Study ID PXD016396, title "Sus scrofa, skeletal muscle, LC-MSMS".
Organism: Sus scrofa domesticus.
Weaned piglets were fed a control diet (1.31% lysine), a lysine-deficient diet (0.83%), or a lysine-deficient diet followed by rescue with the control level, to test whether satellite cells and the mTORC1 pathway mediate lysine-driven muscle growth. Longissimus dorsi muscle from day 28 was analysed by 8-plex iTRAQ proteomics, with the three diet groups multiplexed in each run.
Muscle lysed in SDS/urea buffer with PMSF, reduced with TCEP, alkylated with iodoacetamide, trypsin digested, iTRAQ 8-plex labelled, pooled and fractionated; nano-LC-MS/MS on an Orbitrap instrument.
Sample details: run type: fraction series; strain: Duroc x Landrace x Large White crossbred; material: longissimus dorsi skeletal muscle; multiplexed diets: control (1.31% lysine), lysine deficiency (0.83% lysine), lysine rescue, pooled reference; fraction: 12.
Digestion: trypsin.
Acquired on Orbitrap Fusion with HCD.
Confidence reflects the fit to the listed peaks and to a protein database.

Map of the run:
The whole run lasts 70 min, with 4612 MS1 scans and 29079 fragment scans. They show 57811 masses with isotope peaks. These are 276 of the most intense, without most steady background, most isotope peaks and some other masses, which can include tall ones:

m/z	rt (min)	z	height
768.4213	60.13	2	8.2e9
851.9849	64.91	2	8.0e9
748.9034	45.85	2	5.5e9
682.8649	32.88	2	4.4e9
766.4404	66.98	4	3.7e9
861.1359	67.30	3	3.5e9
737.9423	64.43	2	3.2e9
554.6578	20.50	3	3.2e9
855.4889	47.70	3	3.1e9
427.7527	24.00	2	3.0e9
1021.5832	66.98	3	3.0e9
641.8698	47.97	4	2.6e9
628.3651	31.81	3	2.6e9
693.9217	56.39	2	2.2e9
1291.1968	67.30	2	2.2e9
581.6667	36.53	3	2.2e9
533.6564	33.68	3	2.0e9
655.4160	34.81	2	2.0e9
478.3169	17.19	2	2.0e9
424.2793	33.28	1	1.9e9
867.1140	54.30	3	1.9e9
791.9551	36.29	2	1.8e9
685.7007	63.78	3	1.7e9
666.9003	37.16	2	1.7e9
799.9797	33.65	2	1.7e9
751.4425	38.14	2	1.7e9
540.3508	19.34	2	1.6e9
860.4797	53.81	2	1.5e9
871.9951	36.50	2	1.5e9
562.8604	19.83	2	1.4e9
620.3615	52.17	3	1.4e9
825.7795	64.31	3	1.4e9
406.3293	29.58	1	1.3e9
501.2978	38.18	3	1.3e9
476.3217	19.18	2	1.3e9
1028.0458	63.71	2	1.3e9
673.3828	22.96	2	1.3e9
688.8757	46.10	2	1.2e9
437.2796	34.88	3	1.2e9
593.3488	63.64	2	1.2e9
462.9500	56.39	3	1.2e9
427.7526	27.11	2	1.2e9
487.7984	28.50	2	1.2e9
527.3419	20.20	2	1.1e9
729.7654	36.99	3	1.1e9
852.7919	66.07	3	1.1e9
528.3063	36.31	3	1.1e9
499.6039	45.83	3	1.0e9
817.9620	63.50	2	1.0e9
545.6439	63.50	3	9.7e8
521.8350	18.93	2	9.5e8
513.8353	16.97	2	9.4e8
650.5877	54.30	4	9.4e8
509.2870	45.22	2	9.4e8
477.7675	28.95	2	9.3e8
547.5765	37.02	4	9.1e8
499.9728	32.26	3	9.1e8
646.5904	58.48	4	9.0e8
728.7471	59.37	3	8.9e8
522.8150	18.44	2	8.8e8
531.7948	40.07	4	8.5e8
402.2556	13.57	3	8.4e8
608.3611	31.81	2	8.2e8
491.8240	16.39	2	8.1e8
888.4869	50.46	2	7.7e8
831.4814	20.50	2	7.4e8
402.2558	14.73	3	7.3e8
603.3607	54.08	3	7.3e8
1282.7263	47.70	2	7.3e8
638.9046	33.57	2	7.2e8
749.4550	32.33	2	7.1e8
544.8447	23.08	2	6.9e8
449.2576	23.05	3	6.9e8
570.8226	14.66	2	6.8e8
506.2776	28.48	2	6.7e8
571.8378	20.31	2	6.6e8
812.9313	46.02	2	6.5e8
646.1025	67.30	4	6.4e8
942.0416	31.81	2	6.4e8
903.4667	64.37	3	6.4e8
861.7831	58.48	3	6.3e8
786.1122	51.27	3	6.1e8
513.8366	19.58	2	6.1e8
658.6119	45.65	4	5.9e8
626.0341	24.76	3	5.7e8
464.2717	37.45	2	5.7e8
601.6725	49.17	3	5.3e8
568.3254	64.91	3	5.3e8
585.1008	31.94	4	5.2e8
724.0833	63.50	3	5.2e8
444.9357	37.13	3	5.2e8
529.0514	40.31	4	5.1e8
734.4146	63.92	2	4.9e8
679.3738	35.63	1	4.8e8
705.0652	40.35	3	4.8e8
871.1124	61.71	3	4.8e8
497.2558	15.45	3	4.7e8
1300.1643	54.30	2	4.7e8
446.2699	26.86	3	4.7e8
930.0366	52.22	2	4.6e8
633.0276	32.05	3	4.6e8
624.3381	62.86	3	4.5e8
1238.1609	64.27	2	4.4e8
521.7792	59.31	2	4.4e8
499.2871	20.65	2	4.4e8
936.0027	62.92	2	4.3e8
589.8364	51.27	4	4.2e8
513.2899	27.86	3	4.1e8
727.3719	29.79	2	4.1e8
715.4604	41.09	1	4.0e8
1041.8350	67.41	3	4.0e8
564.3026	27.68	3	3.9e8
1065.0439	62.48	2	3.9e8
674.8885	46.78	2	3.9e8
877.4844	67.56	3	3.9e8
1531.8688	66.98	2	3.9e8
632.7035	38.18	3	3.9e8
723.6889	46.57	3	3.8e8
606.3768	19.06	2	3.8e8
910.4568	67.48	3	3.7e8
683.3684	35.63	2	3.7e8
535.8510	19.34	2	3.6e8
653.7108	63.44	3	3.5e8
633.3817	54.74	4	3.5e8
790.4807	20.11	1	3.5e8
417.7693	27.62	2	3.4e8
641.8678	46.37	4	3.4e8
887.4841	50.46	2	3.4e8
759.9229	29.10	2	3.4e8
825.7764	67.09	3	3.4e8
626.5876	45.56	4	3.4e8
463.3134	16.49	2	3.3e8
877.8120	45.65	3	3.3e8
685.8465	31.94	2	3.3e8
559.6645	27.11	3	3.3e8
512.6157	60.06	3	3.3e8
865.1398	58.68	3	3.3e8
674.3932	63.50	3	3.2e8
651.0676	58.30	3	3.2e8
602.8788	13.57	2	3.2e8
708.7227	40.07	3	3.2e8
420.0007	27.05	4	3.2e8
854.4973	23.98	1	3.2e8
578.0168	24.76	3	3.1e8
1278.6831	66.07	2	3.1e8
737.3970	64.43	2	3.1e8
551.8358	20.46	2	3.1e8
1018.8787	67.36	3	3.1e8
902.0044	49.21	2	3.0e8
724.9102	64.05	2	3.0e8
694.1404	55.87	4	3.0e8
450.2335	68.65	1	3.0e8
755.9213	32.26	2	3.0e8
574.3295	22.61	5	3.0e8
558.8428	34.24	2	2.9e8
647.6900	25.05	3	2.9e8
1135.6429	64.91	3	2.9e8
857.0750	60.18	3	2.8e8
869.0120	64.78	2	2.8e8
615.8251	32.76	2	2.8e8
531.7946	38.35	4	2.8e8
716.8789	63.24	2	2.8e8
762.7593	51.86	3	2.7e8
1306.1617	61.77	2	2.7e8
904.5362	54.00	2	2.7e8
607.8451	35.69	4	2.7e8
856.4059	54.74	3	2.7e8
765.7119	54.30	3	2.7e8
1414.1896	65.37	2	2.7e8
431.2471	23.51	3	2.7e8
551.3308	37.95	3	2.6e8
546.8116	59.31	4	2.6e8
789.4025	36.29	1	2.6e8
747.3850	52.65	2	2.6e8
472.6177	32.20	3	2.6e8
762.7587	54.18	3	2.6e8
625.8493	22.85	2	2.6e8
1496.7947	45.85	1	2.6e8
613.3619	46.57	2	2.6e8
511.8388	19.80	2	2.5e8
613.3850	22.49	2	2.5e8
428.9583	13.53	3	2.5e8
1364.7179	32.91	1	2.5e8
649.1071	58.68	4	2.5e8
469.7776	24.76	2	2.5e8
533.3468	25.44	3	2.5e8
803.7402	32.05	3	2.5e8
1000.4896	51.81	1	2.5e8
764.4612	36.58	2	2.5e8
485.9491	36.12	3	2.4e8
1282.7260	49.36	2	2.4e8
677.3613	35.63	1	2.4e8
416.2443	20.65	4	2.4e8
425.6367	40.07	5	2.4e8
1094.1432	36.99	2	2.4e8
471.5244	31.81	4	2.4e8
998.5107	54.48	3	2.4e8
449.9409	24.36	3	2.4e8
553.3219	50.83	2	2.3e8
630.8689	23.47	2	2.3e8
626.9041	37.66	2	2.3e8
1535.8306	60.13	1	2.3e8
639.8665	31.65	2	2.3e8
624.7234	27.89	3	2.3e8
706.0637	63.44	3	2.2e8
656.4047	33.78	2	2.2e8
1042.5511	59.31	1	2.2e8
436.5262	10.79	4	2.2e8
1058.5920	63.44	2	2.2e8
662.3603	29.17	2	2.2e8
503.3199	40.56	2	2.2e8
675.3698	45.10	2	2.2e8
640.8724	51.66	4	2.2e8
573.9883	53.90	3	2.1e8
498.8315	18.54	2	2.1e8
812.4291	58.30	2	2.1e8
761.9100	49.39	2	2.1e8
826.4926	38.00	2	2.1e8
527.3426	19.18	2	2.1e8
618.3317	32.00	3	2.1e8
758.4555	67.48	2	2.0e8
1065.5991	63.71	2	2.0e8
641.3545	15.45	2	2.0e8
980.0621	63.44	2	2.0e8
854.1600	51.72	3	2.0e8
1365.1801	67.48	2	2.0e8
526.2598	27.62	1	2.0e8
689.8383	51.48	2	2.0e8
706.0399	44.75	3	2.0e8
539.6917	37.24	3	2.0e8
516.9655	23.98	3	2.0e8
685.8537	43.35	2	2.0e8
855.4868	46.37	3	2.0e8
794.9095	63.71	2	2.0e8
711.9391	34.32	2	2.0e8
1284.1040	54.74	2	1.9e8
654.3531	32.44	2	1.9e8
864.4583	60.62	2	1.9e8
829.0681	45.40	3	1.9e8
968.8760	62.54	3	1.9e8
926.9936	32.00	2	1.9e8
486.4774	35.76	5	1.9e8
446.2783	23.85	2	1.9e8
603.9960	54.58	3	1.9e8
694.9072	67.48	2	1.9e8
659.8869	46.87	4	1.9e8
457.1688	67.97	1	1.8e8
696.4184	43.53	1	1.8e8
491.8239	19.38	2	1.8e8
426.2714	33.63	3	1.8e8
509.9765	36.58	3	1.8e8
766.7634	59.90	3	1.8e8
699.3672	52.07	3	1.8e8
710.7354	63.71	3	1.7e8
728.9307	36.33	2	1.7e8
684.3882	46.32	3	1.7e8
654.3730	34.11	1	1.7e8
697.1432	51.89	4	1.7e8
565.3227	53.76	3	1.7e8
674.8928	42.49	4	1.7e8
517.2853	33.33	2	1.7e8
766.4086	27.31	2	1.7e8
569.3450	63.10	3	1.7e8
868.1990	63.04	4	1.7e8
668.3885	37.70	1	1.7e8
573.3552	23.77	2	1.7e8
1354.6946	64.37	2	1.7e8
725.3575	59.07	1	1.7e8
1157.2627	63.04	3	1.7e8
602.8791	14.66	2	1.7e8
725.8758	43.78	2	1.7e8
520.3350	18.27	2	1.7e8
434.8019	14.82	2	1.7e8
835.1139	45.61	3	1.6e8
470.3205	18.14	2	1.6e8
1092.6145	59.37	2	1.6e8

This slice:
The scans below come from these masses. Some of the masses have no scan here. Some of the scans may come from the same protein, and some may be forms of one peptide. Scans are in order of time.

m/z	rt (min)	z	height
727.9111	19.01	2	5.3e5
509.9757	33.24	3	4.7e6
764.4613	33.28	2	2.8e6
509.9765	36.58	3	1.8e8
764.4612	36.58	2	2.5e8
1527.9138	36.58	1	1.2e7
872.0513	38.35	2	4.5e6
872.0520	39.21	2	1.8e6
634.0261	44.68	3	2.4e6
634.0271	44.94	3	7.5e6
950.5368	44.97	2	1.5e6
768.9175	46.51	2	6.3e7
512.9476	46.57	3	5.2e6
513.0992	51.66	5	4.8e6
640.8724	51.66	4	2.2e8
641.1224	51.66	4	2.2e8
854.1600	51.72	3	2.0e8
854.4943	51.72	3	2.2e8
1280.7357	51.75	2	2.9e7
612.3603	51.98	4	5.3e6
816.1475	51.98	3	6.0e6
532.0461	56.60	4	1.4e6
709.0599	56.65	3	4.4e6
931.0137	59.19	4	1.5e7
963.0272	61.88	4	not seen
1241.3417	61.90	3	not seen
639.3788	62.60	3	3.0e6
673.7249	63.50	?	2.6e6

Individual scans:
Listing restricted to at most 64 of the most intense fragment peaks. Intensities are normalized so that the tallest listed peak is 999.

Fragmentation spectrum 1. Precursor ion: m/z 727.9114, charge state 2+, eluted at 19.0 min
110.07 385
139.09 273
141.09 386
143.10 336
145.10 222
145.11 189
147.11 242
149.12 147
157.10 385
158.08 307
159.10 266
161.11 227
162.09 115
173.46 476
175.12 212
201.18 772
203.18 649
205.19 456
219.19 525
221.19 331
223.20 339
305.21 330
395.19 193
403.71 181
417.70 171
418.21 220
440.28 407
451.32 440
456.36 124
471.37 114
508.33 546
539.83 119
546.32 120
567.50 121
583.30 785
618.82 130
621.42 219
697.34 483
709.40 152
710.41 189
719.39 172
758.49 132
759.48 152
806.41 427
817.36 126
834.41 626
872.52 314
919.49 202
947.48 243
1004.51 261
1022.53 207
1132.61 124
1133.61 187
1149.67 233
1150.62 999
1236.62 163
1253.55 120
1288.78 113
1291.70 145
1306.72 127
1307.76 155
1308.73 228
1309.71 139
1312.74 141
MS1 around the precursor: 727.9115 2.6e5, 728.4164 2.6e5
Assigned peaks: immonium H at 110.07 | whole tag at 305.21 | b4++ at 417.70 | a1 at 440.28 | y1 at 451.32 | y2 at 508.33 | b2 at 583.30 | y3 at 621.42 | b3 at 697.34 | precursor-NH3++ at 719.39 | y4 at 758.49 | a4 at 806.41 | b4-NH3 at 817.36 | b4 at 834.41 | y5 at 872.52 | a5 at 919.49 | b5 at 947.48 | b6 at 1004.51
Possible peptides:
  (itraq8)-YDNHLGK(itraq8) (very likely, 95%)

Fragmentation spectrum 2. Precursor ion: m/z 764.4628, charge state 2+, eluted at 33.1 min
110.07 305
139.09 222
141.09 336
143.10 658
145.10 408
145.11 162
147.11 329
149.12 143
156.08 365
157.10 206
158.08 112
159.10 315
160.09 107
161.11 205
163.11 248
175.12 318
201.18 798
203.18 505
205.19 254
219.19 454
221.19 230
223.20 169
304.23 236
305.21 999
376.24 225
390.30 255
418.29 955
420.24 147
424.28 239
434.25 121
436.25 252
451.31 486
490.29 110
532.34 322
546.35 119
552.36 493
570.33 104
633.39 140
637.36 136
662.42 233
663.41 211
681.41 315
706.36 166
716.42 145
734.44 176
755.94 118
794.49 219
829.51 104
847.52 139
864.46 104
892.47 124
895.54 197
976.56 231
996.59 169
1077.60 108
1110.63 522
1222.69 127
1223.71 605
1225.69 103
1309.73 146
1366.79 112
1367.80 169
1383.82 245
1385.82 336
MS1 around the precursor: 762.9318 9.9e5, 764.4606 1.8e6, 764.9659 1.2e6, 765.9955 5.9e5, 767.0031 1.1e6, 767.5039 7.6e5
Assigned peaks: a1 at 390.30 | b1 at 418.29 | y1 at 451.31 | y6-NH3++ at 490.29 | b2 at 532.34 | y2 at 552.36 | b3 at 633.39 | y3-H2O at 663.41 | y3 at 681.41 | b4-H2O at 716.42 | b4 at 734.44 | precursor-NH3++ at 755.94 | y4 at 794.49 | b5-H2O at 829.51 | b5 at 847.52 | y5 at 895.54 | b6 at 976.56 | y6 at 996.59 | b7 at 1077.60 | y7 at 1110.63
Possible peptides:
  (itraq8)-INTTLETK(itraq8) (near certain, 99%)

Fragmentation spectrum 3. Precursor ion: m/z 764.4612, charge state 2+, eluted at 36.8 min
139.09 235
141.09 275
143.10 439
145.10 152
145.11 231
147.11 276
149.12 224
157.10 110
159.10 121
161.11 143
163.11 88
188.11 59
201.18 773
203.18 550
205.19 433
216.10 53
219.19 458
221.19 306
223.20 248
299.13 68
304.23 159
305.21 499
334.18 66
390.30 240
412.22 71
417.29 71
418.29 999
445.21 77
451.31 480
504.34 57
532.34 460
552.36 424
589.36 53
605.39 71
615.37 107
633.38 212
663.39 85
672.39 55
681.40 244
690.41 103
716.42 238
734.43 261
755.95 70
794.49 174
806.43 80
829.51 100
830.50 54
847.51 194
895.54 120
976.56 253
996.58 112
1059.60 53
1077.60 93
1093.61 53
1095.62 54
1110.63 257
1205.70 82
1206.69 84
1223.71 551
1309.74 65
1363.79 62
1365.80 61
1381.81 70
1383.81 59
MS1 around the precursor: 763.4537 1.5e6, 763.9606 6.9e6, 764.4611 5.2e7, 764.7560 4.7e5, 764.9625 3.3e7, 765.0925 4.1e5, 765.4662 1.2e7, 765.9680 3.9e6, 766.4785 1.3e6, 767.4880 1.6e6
Same precursor as scan 2, but 4 min later. The peaks in common include scan 2's b7, y1, y2, y3, y4, y5, y6 and y7.
Assigned peaks: internal-NT at 216.10 | a1 at 390.30 | b1 at 418.29 | y1 at 451.31 | a2 at 504.34 | b2 at 532.34 | y2 at 552.36 | a3 at 605.39 | b3-H2O at 615.37 | b3 at 633.38 | y3-H2O at 663.39 | y3 at 681.40 | b4-H2O at 716.42 | b4 at 734.43 | precursor-NH3++ at 755.95 | y4 at 794.49 | b5-H2O at 829.51 | b5 at 847.51 | y5 at 895.54 | b6 at 976.56 | y6 at 996.58 | b7-H2O at 1059.60 | b7 at 1077.60 | y7-NH3 at 1093.61 | y7 at 1110.63
Possible peptides:
  (itraq8)-INTTLETK(itraq8) (near certain, 99%)

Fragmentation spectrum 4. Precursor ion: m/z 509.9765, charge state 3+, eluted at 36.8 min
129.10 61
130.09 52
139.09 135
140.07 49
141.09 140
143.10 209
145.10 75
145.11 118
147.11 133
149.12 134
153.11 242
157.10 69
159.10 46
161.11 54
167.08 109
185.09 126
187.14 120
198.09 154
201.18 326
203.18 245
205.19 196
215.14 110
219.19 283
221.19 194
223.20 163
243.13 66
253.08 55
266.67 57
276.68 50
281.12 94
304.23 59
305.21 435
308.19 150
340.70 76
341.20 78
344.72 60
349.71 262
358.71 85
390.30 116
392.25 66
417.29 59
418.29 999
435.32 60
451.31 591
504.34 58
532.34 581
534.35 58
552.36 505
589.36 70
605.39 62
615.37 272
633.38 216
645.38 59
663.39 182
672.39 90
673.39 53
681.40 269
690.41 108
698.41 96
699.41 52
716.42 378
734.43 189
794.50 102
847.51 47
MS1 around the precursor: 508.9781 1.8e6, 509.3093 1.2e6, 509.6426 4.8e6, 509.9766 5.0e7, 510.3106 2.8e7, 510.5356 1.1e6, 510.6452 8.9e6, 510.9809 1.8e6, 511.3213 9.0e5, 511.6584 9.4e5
The same neutral mass as scan 3, at another charge and at about the same time. Shared peaks include that scan's b1, b2, b3, b4, b5, y1, y2 and y3.
Assigned peaks: internal-LE at 243.13 | y2++ at 276.68 | whole tag at 305.21 | a1 at 390.30 | b1 at 418.29 | y1 at 451.31 | a2 at 504.34 | b2 at 532.34 | y2-H2O at 534.35 | y2 at 552.36 | a3 at 605.39 | b3-H2O at 615.37 | b3 at 633.38 | y3-H2O at 663.39 | y3 at 681.40 | b4-H2O at 716.42 | b4 at 734.43 | b5 at 847.51
Possible peptides:
  (itraq8)-INTTLETK(itraq8) (near certain, 99%)

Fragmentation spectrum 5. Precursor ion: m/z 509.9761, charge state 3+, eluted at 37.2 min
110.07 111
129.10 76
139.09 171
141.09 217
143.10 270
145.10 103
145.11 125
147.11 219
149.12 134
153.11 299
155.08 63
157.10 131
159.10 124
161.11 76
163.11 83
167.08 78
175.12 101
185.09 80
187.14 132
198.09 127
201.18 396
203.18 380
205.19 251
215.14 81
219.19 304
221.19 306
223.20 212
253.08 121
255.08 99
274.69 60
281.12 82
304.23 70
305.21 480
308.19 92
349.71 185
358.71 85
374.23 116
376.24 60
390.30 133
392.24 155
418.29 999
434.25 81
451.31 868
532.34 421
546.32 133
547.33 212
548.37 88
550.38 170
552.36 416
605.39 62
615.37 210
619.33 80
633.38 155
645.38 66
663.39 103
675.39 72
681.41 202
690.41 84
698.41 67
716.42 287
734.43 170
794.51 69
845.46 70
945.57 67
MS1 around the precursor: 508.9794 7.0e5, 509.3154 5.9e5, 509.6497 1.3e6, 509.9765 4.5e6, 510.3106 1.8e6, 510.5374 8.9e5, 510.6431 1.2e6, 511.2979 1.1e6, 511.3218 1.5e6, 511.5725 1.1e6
The same precursor as scan 4 and at about the same time. The peaks in common include that scan's b1, b2, b3, b4, y1, y2 and y3.
Assigned peaks: a1 at 390.30 | b1 at 418.29 | y1 at 451.31 | b2 at 532.34 | y2 at 552.36 | a3 at 605.39 | b3-H2O at 615.37 | b3 at 633.38 | y3 at 681.41 | b4-H2O at 716.42 | b4 at 734.43
Possible peptides:
  (itraq8)-INTTLETK(itraq8) (near certain, 99%)

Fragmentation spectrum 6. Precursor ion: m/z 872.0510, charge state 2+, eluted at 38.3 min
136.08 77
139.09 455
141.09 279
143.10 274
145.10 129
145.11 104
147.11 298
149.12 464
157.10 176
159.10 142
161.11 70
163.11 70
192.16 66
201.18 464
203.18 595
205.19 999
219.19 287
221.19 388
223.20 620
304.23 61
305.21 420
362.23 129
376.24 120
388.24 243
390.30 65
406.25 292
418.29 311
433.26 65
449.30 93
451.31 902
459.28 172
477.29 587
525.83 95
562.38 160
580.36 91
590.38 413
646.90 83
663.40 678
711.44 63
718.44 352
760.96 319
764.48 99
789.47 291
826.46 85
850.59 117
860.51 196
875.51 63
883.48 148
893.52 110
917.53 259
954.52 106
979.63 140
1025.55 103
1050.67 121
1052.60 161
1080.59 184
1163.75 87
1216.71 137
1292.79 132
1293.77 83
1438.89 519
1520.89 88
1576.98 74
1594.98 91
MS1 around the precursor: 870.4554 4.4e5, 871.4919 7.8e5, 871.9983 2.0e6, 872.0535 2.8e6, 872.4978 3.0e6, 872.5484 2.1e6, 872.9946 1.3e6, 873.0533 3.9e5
Assigned peaks: whole tag at 305.21 | a1 at 390.30 | b1 at 418.29 | y1 at 451.31 | b4++ at 525.83 | y2 at 580.36 | b6++ at 646.90 | y4 at 764.48 | b2 at 850.59 | y5-H2O at 875.51 | y5 at 893.52 | b3 at 979.63 | b4 at 1050.67 | b5 at 1163.75 | b6 at 1292.79
Possible peptides:
  (itraq8)-LK(itraq8)EALEK(itraq8) (very likely, 95%)

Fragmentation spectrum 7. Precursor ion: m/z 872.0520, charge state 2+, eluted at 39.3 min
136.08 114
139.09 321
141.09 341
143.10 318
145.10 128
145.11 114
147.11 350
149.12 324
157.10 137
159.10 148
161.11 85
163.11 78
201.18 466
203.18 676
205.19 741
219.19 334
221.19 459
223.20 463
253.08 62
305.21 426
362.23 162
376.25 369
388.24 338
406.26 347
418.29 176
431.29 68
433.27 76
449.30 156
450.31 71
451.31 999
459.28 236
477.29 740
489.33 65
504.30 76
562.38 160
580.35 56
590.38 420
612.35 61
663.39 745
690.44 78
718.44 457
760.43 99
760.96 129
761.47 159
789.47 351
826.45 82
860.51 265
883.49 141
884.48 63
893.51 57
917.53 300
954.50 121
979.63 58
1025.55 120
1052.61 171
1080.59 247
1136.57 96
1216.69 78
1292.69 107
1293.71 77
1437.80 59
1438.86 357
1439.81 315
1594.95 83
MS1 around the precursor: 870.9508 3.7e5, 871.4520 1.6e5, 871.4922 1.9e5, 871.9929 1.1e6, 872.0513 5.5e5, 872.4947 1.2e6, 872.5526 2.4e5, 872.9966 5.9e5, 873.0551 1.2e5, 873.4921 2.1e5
Same precursor as scan 6. Recurring here: that scan's b1, b3, y1, y2 and y5.
Assigned peaks: whole tag at 305.21 | b1 at 418.29 | y1 at 451.31 | y2 at 580.35 | y5 at 893.51 | b3 at 979.63
Possible peptides:
  (itraq8)-LK(itraq8)EALEK(itraq8) (very likely, 85%)

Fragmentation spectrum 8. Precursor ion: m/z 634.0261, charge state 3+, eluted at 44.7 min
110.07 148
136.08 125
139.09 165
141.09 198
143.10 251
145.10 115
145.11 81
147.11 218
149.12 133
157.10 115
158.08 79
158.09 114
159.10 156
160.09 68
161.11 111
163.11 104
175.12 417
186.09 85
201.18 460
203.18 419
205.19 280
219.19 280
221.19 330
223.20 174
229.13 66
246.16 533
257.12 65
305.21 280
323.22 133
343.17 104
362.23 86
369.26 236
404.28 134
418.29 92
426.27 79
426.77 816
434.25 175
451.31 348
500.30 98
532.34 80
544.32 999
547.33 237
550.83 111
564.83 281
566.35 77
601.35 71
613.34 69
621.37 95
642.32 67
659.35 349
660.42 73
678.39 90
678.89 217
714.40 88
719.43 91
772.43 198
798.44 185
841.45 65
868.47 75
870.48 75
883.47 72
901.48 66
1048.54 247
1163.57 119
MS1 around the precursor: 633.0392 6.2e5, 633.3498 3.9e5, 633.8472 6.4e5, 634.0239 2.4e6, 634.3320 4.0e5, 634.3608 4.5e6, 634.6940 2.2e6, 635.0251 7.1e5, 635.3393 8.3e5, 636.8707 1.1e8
Assigned peaks: y1-NH3 at 158.09 | y1 at 175.12 | internal-NA at 186.09 | y2-NH3 at 229.13 | y2 at 246.16 | y3-NH3 at 343.17 | b1++ at 369.26 | b2++ at 426.77 | y5 at 544.32 | b4++ at 564.83 | b5++ at 621.37 | y6-NH3 at 642.32 | y6 at 659.35 | b6++ at 678.89 | b7++ at 714.40 | y7 at 772.43 | y8-H2O at 883.47 | y8 at 901.48 | y9 at 1048.54 | y10 at 1163.57
Possible peptides:
  (itraq8)-K(itraq8)DFELN(deam)ALNAR (near certain, 99%)

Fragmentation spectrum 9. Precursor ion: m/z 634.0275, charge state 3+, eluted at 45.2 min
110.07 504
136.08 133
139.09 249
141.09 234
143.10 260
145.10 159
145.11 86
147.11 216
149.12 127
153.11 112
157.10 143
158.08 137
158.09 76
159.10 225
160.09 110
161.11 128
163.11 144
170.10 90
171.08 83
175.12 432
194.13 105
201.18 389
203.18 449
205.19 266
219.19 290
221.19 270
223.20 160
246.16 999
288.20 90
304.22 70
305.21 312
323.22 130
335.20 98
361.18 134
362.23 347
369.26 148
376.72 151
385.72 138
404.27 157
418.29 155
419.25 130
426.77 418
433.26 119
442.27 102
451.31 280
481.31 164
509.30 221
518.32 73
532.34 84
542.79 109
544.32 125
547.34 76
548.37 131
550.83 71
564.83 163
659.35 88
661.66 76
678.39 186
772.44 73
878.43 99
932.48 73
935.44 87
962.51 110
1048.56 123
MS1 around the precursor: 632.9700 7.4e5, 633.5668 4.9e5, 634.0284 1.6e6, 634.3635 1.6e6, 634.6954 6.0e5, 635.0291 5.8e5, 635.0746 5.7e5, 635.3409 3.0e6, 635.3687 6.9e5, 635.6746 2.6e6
The same precursor as scan 8. A modification may sit on another residue here, which would move the fragments between the two sites. The peaks in common include that scan's b1++, b2++, b4++, y1, y2, y6, y7 and y9.
Assigned peaks: y1-NH3 at 158.09 | y1 at 175.12 | y2 at 246.16 | y3 at 361.18 | b1++ at 369.26 | b2++ at 426.77 | b4++ at 564.83 | y6 at 659.35 | b6++ at 678.39 | y7 at 772.44 | y9 at 1048.56
Possible peptides:
  (itraq8)-K(itraq8)DFELNALN(deam)AR (very likely, 85%)
  (itraq8)-K(itraq8)DFELN(deam)ALNAR (long shot, 10%)
Localization is not certain.

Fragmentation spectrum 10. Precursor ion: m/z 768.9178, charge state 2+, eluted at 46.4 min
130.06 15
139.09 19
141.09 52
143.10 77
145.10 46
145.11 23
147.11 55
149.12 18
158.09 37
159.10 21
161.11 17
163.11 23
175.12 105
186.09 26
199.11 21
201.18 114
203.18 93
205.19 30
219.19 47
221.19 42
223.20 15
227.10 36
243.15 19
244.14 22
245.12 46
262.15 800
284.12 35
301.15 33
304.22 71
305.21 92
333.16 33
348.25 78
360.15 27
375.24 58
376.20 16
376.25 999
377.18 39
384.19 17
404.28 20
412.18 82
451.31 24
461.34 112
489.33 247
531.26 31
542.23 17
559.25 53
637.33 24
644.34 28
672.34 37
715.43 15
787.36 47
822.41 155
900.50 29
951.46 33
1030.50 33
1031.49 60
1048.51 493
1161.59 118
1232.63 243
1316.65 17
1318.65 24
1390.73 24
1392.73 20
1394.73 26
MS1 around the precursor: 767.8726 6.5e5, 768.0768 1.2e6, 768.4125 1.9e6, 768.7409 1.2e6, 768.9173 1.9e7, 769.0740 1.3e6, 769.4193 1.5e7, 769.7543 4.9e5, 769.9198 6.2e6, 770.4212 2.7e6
Assigned peaks: y1-NH3 at 158.09 | y1 at 175.12 | internal-GQ at 186.09 | internal-PE-CO at 199.11 | internal-PE at 227.10 | y2-H2O at 244.14 | y2-NH3 at 245.12 | y2 at 262.15 | internal-PEG at 284.12 | internal-GQF at 333.16 | a1 at 348.25 | y3-NH3 at 360.15 | b1 at 376.25 | y3 at 377.18 | internal-PEGQ at 412.18 | a2 at 461.34 | b2 at 489.33 | internal-PEGQF at 559.25 | y5 at 637.33 | internal-PEGQFI at 672.34 | b4 at 715.43 | y7 at 822.41 | b6 at 900.50 | y8 at 951.46 | y9-H2O at 1030.50 | y9-NH3 at 1031.49 | y9 at 1048.51 | y10 at 1161.59
Possible peptides:
  (itraq8)-AIPEGQFIDSR (near certain, 99%)

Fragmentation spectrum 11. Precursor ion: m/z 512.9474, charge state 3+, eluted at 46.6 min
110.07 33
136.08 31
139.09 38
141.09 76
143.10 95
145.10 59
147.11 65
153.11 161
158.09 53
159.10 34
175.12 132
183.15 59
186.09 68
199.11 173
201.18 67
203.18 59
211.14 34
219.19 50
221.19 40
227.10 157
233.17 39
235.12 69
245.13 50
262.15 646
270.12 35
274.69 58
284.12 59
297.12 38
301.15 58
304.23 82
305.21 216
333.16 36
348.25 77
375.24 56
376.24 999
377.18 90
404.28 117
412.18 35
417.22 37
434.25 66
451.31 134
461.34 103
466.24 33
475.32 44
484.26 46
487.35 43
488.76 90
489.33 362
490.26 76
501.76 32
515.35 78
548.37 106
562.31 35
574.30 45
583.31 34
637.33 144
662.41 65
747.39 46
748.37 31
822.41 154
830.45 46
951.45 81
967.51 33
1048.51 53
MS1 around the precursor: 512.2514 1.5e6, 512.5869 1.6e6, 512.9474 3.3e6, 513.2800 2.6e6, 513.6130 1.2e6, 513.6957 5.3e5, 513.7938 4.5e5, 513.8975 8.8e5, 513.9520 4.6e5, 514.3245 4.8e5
The same neutral mass as scan 10, in a different charge state and at about the same time. Recurring here: scan 10's b2, y1, y2, y3, y5, y7, y8 and y9.
Assigned peaks: y1-NH3 at 158.09 | y1 at 175.12 | internal-IP-CO at 183.15 | internal-GQ at 186.09 | internal-PE-CO at 199.11 | internal-IP at 211.14 | internal-PE at 227.10 | y2-NH3 at 245.13 | y2 at 262.15 | internal-PEG at 284.12 | internal-GQF at 333.16 | y3 at 377.18 | internal-PEGQ at 412.18 | a2 at 461.34 | b2 at 489.33 | y4 at 490.26 | y5 at 637.33 | y6-NH3 at 748.37 | y7 at 822.41 | y8 at 951.45 | y9 at 1048.51
Possible peptides:
  (itraq8)-AIPEGQFIDSR (near certain, 99%)

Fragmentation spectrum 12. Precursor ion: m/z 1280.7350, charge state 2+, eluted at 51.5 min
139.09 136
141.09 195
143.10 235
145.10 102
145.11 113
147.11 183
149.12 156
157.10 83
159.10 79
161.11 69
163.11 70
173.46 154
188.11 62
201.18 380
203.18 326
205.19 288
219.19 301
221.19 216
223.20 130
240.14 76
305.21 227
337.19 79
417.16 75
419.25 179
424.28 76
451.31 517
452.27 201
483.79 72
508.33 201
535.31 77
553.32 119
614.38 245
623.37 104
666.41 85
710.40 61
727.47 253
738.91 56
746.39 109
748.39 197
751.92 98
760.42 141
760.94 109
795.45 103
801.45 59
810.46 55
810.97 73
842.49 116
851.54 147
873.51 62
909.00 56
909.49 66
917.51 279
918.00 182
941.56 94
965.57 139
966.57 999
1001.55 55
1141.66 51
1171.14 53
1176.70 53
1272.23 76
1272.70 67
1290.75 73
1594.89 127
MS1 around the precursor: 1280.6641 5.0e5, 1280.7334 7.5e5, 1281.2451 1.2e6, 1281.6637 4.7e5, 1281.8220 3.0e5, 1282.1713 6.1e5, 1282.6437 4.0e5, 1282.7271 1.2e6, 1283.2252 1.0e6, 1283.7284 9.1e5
Assigned peaks: b1 at 419.25 | y1 at 451.31 | y2 at 614.38 | b7++ at 710.40 | y3 at 727.47 | b8-H2O++ at 751.92 | b8++ at 760.94 | b9-H2O++ at 801.45 | b9++ at 810.46 | y4 at 842.49 | b2 at 851.54 | b11-NH3++ at 909.00 | b11++ at 917.51 | y5 at 941.56 | b3 at 966.57 | y7 at 1141.66 | b5 at 1176.70 | precursor-NH3++ at 1272.23 | b6 at 1290.75 | y11 at 1594.89
Possible peptides:
  (itraq8)-NK(itraq8)DPLNETVVDLYK(itraq8) (near certain, 99%)

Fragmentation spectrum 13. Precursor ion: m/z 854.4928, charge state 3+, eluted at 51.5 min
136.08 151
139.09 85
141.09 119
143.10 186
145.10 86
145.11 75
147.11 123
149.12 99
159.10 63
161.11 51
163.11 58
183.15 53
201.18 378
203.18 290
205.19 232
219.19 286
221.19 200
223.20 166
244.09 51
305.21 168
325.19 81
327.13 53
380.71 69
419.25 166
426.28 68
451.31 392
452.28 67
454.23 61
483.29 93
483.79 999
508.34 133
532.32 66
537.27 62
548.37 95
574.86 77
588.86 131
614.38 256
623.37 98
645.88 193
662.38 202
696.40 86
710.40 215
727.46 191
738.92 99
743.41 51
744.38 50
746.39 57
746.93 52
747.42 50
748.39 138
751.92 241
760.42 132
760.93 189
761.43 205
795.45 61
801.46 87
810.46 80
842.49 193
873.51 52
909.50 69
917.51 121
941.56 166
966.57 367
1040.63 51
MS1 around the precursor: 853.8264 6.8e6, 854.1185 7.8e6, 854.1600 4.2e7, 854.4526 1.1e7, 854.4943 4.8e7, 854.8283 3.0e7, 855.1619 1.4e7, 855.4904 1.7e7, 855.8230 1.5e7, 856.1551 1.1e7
Assigned peaks: immonium Y at 136.08 | internal-NE at 244.09 | internal-PLN at 325.19 | b1 at 419.25 | b2++ at 426.28 | y1 at 451.31 | internal-PLNE at 454.23 | b3++ at 483.79 | b4++ at 532.32 | b5++ at 588.86 | y2 at 614.38 | b6++ at 645.88 | b7++ at 710.40 | y3 at 727.46 | b8-H2O++ at 751.92 | b8++ at 760.93 | b8++ isotope at 761.43 | b9-H2O++ at 801.46 | b9++ at 810.46 | y4 at 842.49 | b11++ at 917.51 | y5 at 941.56 | b3 at 966.57 | y6 at 1040.63
Possible peptides:
  (itraq8)-NK(itraq8)DPLNETVVDLYK(itraq8) as its M+1 isotope (near certain, 99%)

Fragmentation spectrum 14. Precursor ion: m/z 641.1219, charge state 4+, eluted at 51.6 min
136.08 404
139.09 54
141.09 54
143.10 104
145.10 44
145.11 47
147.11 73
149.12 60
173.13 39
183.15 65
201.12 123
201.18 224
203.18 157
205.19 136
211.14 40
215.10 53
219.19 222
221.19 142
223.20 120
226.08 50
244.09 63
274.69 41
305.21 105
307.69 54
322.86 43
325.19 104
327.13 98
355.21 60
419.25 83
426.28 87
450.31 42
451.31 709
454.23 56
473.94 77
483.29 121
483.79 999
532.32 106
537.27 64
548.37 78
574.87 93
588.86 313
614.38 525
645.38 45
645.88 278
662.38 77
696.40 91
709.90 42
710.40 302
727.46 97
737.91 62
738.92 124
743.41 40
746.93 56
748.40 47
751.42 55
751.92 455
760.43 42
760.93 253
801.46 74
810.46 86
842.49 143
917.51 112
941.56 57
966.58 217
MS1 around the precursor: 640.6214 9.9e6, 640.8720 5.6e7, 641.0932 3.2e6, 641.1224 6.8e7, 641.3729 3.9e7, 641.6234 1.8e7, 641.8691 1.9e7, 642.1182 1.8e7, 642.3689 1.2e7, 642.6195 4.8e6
Assigned peaks: immonium Y at 136.08 | internal-TV-CO at 173.13 | internal-PL-CO at 183.15 | internal-TV at 201.12 | internal-PL at 211.14 | internal-VD at 215.10 | internal-NE-H2O at 226.08 | internal-NE at 244.09 | y2++ at 307.69 | internal-PLN at 325.19 | b1 at 419.25 | b2++ at 426.28 | y1 at 451.31 | internal-PLNE at 454.23 | b3++ at 483.79 | b4++ at 532.32 | b5++ at 588.86 | y2 at 614.38 | internal-K(itraq8)DP at 645.38 | b6++ at 645.88 | b7++ at 710.40 | y3 at 727.46 | b8-H2O++ at 751.92 | b8++ at 760.93 | b9-H2O++ at 801.46 | b9++ at 810.46 | y4 at 842.49 | b11++ at 917.51 | y5 at 941.56 | b3 at 966.58
Possible peptides:
  (itraq8)-NK(itraq8)DPLNETVVDLYK(itraq8) as its M+1 isotope (near certain, 99%)

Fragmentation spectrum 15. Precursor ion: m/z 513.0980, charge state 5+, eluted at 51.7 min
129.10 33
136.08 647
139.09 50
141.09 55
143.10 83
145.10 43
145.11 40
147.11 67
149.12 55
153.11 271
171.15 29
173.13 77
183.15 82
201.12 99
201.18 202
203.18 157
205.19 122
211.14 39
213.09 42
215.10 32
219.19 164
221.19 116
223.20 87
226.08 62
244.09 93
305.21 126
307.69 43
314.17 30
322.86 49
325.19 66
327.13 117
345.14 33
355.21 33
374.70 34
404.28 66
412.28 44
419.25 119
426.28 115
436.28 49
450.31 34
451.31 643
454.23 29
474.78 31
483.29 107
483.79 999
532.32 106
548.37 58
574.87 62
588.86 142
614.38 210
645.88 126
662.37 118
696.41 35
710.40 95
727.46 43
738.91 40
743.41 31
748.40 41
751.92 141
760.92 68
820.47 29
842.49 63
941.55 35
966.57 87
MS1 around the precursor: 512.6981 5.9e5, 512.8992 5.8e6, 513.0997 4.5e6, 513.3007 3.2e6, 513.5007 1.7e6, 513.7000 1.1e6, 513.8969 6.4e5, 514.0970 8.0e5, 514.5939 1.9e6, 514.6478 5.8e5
Assigned peaks: immonium Y at 136.08 | internal-TV-CO at 173.13 | internal-PL-CO at 183.15 | internal-TV at 201.12 | internal-PL at 211.14 | internal-DP at 213.09 | internal-VD at 215.10 | internal-NE-H2O at 226.08 | internal-NE at 244.09 | whole tag at 305.21 | y2++ at 307.69 | internal-VVD at 314.17 | internal-PLN at 325.19 | internal-NET-H2O at 327.13 | internal-NET at 345.14 | b1 at 419.25 | b2++ at 426.28 | y1 at 451.31 | internal-PLNE at 454.23 | b3-H2O++ at 474.78 | b3++ at 483.79 | b4++ at 532.32 | b5++ at 588.86 | y2 at 614.38 | b6++ at 645.88 | b7++ at 710.40 | y3 at 727.46 | b8-H2O++ at 751.92 | b8++ at 760.92 | y4 at 842.49 | y5 at 941.55 | b3 at 966.57
Possible peptides:
  (itraq8)-NK(itraq8)DPLNETVVDLYK(itraq8) as its M+1 isotope (near certain, 99%)

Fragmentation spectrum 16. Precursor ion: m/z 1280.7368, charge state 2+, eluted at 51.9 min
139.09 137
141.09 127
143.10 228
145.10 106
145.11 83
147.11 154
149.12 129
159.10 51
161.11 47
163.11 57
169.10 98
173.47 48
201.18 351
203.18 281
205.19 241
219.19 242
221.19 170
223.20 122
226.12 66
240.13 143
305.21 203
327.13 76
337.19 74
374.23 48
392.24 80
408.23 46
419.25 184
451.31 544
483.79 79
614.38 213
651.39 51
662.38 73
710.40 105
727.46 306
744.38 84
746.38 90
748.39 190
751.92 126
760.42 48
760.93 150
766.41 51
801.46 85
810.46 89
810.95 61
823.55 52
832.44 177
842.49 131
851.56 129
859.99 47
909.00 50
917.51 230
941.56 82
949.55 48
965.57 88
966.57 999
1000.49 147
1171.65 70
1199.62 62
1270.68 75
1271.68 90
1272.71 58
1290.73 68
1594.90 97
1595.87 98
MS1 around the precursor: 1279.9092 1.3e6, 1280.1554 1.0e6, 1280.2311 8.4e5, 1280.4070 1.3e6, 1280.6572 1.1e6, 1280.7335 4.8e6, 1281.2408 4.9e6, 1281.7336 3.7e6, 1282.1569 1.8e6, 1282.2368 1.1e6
The same precursor as scan 12 and at about the same time. The peaks in common include that scan's b9++, b11++, y1, y2, y3, y4, y5 and y11.
Assigned peaks: b1 at 419.25 | y1 at 451.31 | y2 at 614.38 | b7++ at 710.40 | y3 at 727.46 | b8-H2O++ at 751.92 | b8++ at 760.93 | b9-H2O++ at 801.46 | b9++ at 810.46 | a2 at 823.55 | y4 at 842.49 | b2 at 851.56 | b10++ at 859.99 | b11-NH3++ at 909.00 | b11++ at 917.51 | y5 at 941.56 | b3-NH3 at 949.55 | b3 at 966.57 | y11 at 1594.90
Possible peptides:
  (itraq8)-NK(itraq8)DPLNETVVDLYK(itraq8) (near certain, 99%)

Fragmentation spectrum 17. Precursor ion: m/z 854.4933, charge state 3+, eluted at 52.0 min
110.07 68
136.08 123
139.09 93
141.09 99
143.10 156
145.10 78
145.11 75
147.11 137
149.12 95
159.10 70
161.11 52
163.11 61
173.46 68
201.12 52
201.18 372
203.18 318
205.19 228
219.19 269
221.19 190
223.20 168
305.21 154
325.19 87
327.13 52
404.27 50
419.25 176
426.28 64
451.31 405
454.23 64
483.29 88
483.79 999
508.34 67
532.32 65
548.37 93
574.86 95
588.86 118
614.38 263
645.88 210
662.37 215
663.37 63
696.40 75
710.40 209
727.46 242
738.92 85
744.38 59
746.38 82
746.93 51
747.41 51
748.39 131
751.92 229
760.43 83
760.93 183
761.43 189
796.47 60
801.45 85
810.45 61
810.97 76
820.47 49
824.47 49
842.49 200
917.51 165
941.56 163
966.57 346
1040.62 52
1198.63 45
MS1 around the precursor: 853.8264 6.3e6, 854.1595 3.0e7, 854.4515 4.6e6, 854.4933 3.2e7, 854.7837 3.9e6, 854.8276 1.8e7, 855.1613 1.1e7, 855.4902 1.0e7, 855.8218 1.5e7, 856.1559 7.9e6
Assigned peaks: immonium Y at 136.08 | internal-TV at 201.12 | b1 at 419.25 | b2++ at 426.28 | y1 at 451.31 | internal-PLNE at 454.23 | b3++ at 483.79 | b4++ at 532.32 | b5++ at 588.86 | y2 at 614.38 | b6++ at 645.88 | b7++ at 710.40 | y3 at 727.46 | b8-H2O++ at 751.92 | b8++ at 760.93 | b8++ isotope at 761.43 | b9-H2O++ at 801.45 | b9++ at 810.45 | y4-H2O at 824.47 | y4 at 842.49 | b11++ at 917.51 | y5 at 941.56 | b3 at 966.57 | y6 at 1040.62
Possible peptides:
  (itraq8)-NK(itraq8)DPLNETVVDLYK(itraq8) as its M+1 isotope (near certain, 99%)

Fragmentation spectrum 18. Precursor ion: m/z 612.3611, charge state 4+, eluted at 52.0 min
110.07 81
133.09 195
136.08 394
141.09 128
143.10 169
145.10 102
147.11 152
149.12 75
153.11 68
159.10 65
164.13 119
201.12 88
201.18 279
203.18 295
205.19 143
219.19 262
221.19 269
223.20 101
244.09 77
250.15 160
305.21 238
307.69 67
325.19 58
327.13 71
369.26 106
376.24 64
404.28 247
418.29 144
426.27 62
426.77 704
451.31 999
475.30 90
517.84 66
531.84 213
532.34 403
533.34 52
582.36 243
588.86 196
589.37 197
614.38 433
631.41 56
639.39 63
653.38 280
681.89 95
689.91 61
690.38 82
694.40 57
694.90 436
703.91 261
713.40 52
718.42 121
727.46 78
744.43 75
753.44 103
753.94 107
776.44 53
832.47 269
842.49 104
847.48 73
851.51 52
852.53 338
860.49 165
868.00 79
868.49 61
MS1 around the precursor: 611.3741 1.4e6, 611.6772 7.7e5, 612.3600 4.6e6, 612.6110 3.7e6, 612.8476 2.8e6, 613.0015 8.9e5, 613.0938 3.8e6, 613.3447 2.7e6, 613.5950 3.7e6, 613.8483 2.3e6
Relative to scan 12, the neutral mass is about 114.04 Da lighter. The peaks in common include scan 12's y1, y2, y3 and y4. Moved by the same mass, divided by the ion's charge: scan 12's b3 to 852.53 (b2 here), b7++ to 653.38 (b6++ here), b8++ to 703.91 (b7++ here), b9++ to 753.44 (b8++ here), b11++ to 860.49 (b10++ here).
Assigned peaks: immonium Y at 136.08 | internal-TV at 201.12 | internal-NE at 244.09 | y2++ at 307.69 | internal-PLN at 325.19 | b1++ at 369.26 | b2++ at 426.77 | y1 at 451.31 | b3++ at 475.30 | b4++ at 531.84 | b5++ at 588.86 | y2 at 614.38 | b6++ at 653.38 | b7-H2O++ at 694.90 | b7++ at 703.91 | y3 at 727.46 | b8-H2O++ at 744.43 | b8++ at 753.44 | b8++ isotope at 753.94 | y4 at 842.49 | b2 at 852.53 | b10++ at 860.49
Possible peptides:
  (itraq8)-K(itraq8)DPLNETVVDLYK(itraq8) (near certain, 99%)

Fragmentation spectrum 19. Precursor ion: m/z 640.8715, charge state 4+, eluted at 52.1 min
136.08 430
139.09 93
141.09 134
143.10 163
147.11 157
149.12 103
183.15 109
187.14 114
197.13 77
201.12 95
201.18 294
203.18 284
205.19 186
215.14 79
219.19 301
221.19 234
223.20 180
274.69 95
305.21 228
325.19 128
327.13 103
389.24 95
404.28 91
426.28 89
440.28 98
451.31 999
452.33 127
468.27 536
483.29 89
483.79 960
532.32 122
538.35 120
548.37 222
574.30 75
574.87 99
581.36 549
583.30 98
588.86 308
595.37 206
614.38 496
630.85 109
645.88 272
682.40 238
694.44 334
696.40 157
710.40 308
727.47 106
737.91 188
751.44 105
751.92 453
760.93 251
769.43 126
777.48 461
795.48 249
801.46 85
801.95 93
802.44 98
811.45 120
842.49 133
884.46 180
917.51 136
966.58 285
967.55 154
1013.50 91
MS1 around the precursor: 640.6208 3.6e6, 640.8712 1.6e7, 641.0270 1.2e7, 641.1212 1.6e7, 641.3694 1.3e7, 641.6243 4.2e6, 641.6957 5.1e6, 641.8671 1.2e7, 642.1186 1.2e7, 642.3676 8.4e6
The same neutral mass as scan 12, in a different charge state. Recurring here: scan 12's b3, b7++, b8++, b11++, y1, y2, y3 and y4.
Assigned peaks: immonium Y at 136.08 | internal-TV at 201.12 | internal-PLN at 325.19 | b2++ at 426.28 | y1 at 451.31 | b3++ at 483.79 | b4++ at 532.32 | b5++ at 588.86 | y2 at 614.38 | b6++ at 645.88 | b7++ at 710.40 | y3 at 727.47 | b8-H2O++ at 751.92 | b8++ at 760.93 | b9-H2O++ at 801.46 | b9-NH3++ at 801.95 | y4 at 842.49 | b11++ at 917.51 | b3 at 966.58
Possible peptides:
  (itraq8)-NK(itraq8)DPLNETVVDLYK(itraq8) (near certain, 99%)

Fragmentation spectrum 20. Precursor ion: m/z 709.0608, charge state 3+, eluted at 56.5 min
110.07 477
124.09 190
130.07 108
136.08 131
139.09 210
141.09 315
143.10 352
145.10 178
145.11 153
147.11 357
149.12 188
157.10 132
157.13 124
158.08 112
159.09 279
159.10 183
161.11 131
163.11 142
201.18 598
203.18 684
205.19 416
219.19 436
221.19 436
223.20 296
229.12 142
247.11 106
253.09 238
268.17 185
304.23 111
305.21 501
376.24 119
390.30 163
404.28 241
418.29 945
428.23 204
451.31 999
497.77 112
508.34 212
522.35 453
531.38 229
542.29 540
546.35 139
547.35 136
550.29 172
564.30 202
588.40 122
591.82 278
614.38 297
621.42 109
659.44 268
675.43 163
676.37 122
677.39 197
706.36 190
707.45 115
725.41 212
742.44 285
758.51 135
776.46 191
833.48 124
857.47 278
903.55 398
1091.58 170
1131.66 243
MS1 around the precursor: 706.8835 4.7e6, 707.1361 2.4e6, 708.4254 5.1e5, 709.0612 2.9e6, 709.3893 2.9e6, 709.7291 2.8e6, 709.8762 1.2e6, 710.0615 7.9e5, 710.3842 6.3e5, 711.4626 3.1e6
Assigned peaks: immonium H at 110.07 | immonium Y at 136.08 | a1 at 390.30 | b1 at 418.29 | y1 at 451.31 | y5++ at 497.77 | b2 at 531.38 | b3 at 588.40 | y2 at 614.38 | b4 at 675.43 | y3-NH3 at 725.41 | y3 at 742.44 | y4 at 857.47 | b6 at 903.55 | b8 at 1131.66
Possible peptides:
  (itraq8)-LLGSLDIDHN(deam)QYK(itraq8) (near certain, 99%)

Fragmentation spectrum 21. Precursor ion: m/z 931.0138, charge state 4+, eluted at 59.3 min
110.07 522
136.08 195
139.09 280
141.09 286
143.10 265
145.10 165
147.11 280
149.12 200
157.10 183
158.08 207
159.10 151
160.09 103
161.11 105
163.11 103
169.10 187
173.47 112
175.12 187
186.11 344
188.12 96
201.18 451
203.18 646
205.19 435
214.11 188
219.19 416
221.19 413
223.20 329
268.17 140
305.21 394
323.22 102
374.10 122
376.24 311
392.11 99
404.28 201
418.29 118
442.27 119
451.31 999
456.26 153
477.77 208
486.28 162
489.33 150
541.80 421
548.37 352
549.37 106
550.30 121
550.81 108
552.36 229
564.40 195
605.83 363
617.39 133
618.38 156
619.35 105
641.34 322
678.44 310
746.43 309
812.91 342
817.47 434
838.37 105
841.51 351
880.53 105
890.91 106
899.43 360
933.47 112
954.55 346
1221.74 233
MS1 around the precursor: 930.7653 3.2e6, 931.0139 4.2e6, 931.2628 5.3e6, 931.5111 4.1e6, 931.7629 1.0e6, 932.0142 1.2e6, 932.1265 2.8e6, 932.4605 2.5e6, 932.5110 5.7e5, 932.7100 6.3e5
Assigned peaks: immonium H at 110.07 | b1 at 376.24 | y1 at 451.31 | b6++ at 477.77 | b2 at 489.33 | b7++ at 541.80 | y2 at 552.36 | b8++ at 605.83 | b3 at 617.39 | y11+++ at 619.35 | b9++ at 641.34 | b4 at 746.43 | b12++ at 812.91 | b5 at 817.47 | y5 at 880.53 | b14++ at 933.47
Possible peptides:
  (itraq8)-ALQEAHQQALDDLQAEEDK(itraq8)VNTLTK(itraq8) (near certain, 99%)

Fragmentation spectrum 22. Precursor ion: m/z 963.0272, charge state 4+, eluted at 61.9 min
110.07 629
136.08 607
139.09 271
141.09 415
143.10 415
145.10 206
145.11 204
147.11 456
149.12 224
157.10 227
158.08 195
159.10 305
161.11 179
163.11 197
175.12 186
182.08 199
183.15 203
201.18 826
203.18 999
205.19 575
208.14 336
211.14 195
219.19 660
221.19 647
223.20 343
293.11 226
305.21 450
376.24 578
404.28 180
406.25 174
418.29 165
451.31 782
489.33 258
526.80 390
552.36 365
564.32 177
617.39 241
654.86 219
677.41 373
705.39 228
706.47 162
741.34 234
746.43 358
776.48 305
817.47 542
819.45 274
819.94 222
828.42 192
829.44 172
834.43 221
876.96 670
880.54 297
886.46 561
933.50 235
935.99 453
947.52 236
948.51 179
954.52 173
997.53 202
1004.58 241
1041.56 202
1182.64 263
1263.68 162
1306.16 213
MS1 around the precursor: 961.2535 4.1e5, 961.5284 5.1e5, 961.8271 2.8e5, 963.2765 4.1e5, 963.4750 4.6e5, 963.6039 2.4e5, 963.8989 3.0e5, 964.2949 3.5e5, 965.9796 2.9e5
Compared with scan 21, this peptide measures about 128.05 Da heavier. Shared peaks include scan 21's y1, y2 and y5. Shifted by that mass, divided by the ion's charge: scan 21's b12++ to 876.96 (b13++ here).
Assigned peaks: immonium H at 110.07 | y1 at 451.31 | y2 at 552.36 | b10++ at 705.39 | y7++ at 706.47 | b12++ at 819.45 | b13++ at 876.96 | y5 at 880.54 | b14++ at 933.50 | b15++ at 997.53
Possible peptides:
  (itraq8)-KALQEAHQQALDDLQAEEDK(itraq8)VNTLTK(itraq8) (very likely, 85%)

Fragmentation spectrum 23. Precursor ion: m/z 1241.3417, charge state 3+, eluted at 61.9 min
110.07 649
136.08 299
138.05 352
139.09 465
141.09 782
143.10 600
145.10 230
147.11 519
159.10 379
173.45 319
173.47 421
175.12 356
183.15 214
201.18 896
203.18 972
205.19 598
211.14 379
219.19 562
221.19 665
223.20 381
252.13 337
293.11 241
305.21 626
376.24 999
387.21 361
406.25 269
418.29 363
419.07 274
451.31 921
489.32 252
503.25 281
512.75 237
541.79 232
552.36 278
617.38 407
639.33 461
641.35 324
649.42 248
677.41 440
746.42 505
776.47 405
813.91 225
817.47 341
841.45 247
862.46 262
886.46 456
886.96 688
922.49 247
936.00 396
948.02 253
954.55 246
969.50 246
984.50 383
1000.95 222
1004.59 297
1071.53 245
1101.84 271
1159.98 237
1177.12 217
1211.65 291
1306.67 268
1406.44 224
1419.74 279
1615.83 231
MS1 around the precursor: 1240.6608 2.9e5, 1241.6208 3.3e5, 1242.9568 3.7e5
Assigned peaks: immonium H at 110.07 | whole tag at 305.21 | b1 at 376.24 | y1 at 451.31 | b2 at 489.32 | b7++ at 541.79 | y2 at 552.36 | b3 at 617.38 | b4 at 746.42 | y16-H2O++ at 1211.65
Possible peptides:
  (itraq8)-ALQEAHQQALDDLQAEEDK(itraq8)VNTLTK(itraq8) as its M+1 isotope (very likely, 85%)

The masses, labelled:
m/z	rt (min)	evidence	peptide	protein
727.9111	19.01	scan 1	(itraq8)-YDNHLGK(itraq8)	MYH7
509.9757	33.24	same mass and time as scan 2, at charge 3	(itraq8)-INTTLETK(itraq8)	MYH7
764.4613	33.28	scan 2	(itraq8)-INTTLETK(itraq8)	MYH7
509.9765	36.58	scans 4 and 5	(itraq8)-INTTLETK(itraq8)	MYH7
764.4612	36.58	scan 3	(itraq8)-INTTLETK(itraq8)	MYH7
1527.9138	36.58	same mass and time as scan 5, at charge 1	(itraq8)-INTTLETK(itraq8)	MYH7
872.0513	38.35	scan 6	(itraq8)-LK(itraq8)EALEK(itraq8)	MYH7
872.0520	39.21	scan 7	(itraq8)-LK(itraq8)EALEK(itraq8)	MYH7
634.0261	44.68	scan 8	(itraq8)-K(itraq8)DFELN(deam)ALNAR	MYH7
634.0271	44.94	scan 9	(itraq8)-K(itraq8)DFELNALN(deam)AR (site uncertain)	MYH7
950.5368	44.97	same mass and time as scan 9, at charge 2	(itraq8)-K(itraq8)DFELNALN(deam)AR (site uncertain)	MYH7
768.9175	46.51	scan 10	(itraq8)-AIPEGQFIDSR	MYH7
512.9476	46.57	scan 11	(itraq8)-AIPEGQFIDSR	MYH7
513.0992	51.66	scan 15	(itraq8)-NK(itraq8)DPLNETVVDLYK(itraq8) as its M+1 isotope	MYH7
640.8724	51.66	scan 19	(itraq8)-NK(itraq8)DPLNETVVDLYK(itraq8)	MYH7
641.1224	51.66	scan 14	(itraq8)-NK(itraq8)DPLNETVVDLYK(itraq8) as its M+1 isotope	MYH7
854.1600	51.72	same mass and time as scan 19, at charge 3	(itraq8)-NK(itraq8)DPLNETVVDLYK(itraq8)	MYH7
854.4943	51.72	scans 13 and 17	(itraq8)-NK(itraq8)DPLNETVVDLYK(itraq8) as its M+1 isotope	MYH7
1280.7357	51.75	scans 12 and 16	(itraq8)-NK(itraq8)DPLNETVVDLYK(itraq8)	MYH7
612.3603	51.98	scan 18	(itraq8)-K(itraq8)DPLNETVVDLYK(itraq8)	MYH7
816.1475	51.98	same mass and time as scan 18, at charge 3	(itraq8)-K(itraq8)DPLNETVVDLYK(itraq8)	MYH7
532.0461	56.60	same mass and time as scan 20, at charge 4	(itraq8)-LLGSLDIDHN(deam)QYK(itraq8)	MYH7
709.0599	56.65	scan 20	(itraq8)-LLGSLDIDHN(deam)QYK(itraq8)	MYH7
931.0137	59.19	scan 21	(itraq8)-ALQEAHQQALDDLQAEEDK(itraq8)VNTLTK(itraq8)	MYH7
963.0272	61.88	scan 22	(itraq8)-KALQEAHQQALDDLQAEEDK(itraq8)VNTLTK(itraq8)	MYH7
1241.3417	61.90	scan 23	(itraq8)-ALQEAHQQALDDLQAEEDK(itraq8)VNTLTK(itraq8) as its M+1 isotope	MYH7
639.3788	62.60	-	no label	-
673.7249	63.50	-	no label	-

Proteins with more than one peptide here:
- Scans 1, 2, 3, 4, 5, 6, 7, 8, 9, 10, 11, 12, 13, 14, 15, 16, 17, 18, 19, 20, 21, 22 and 23: 10 peptides of Myosin-7 (MYH7, P79293). These scans cover residues 443-450, 553-559, 597-610, 729-739, 745-757, 859-865, 997-1022 and 1083-1093 of its 1935 residues.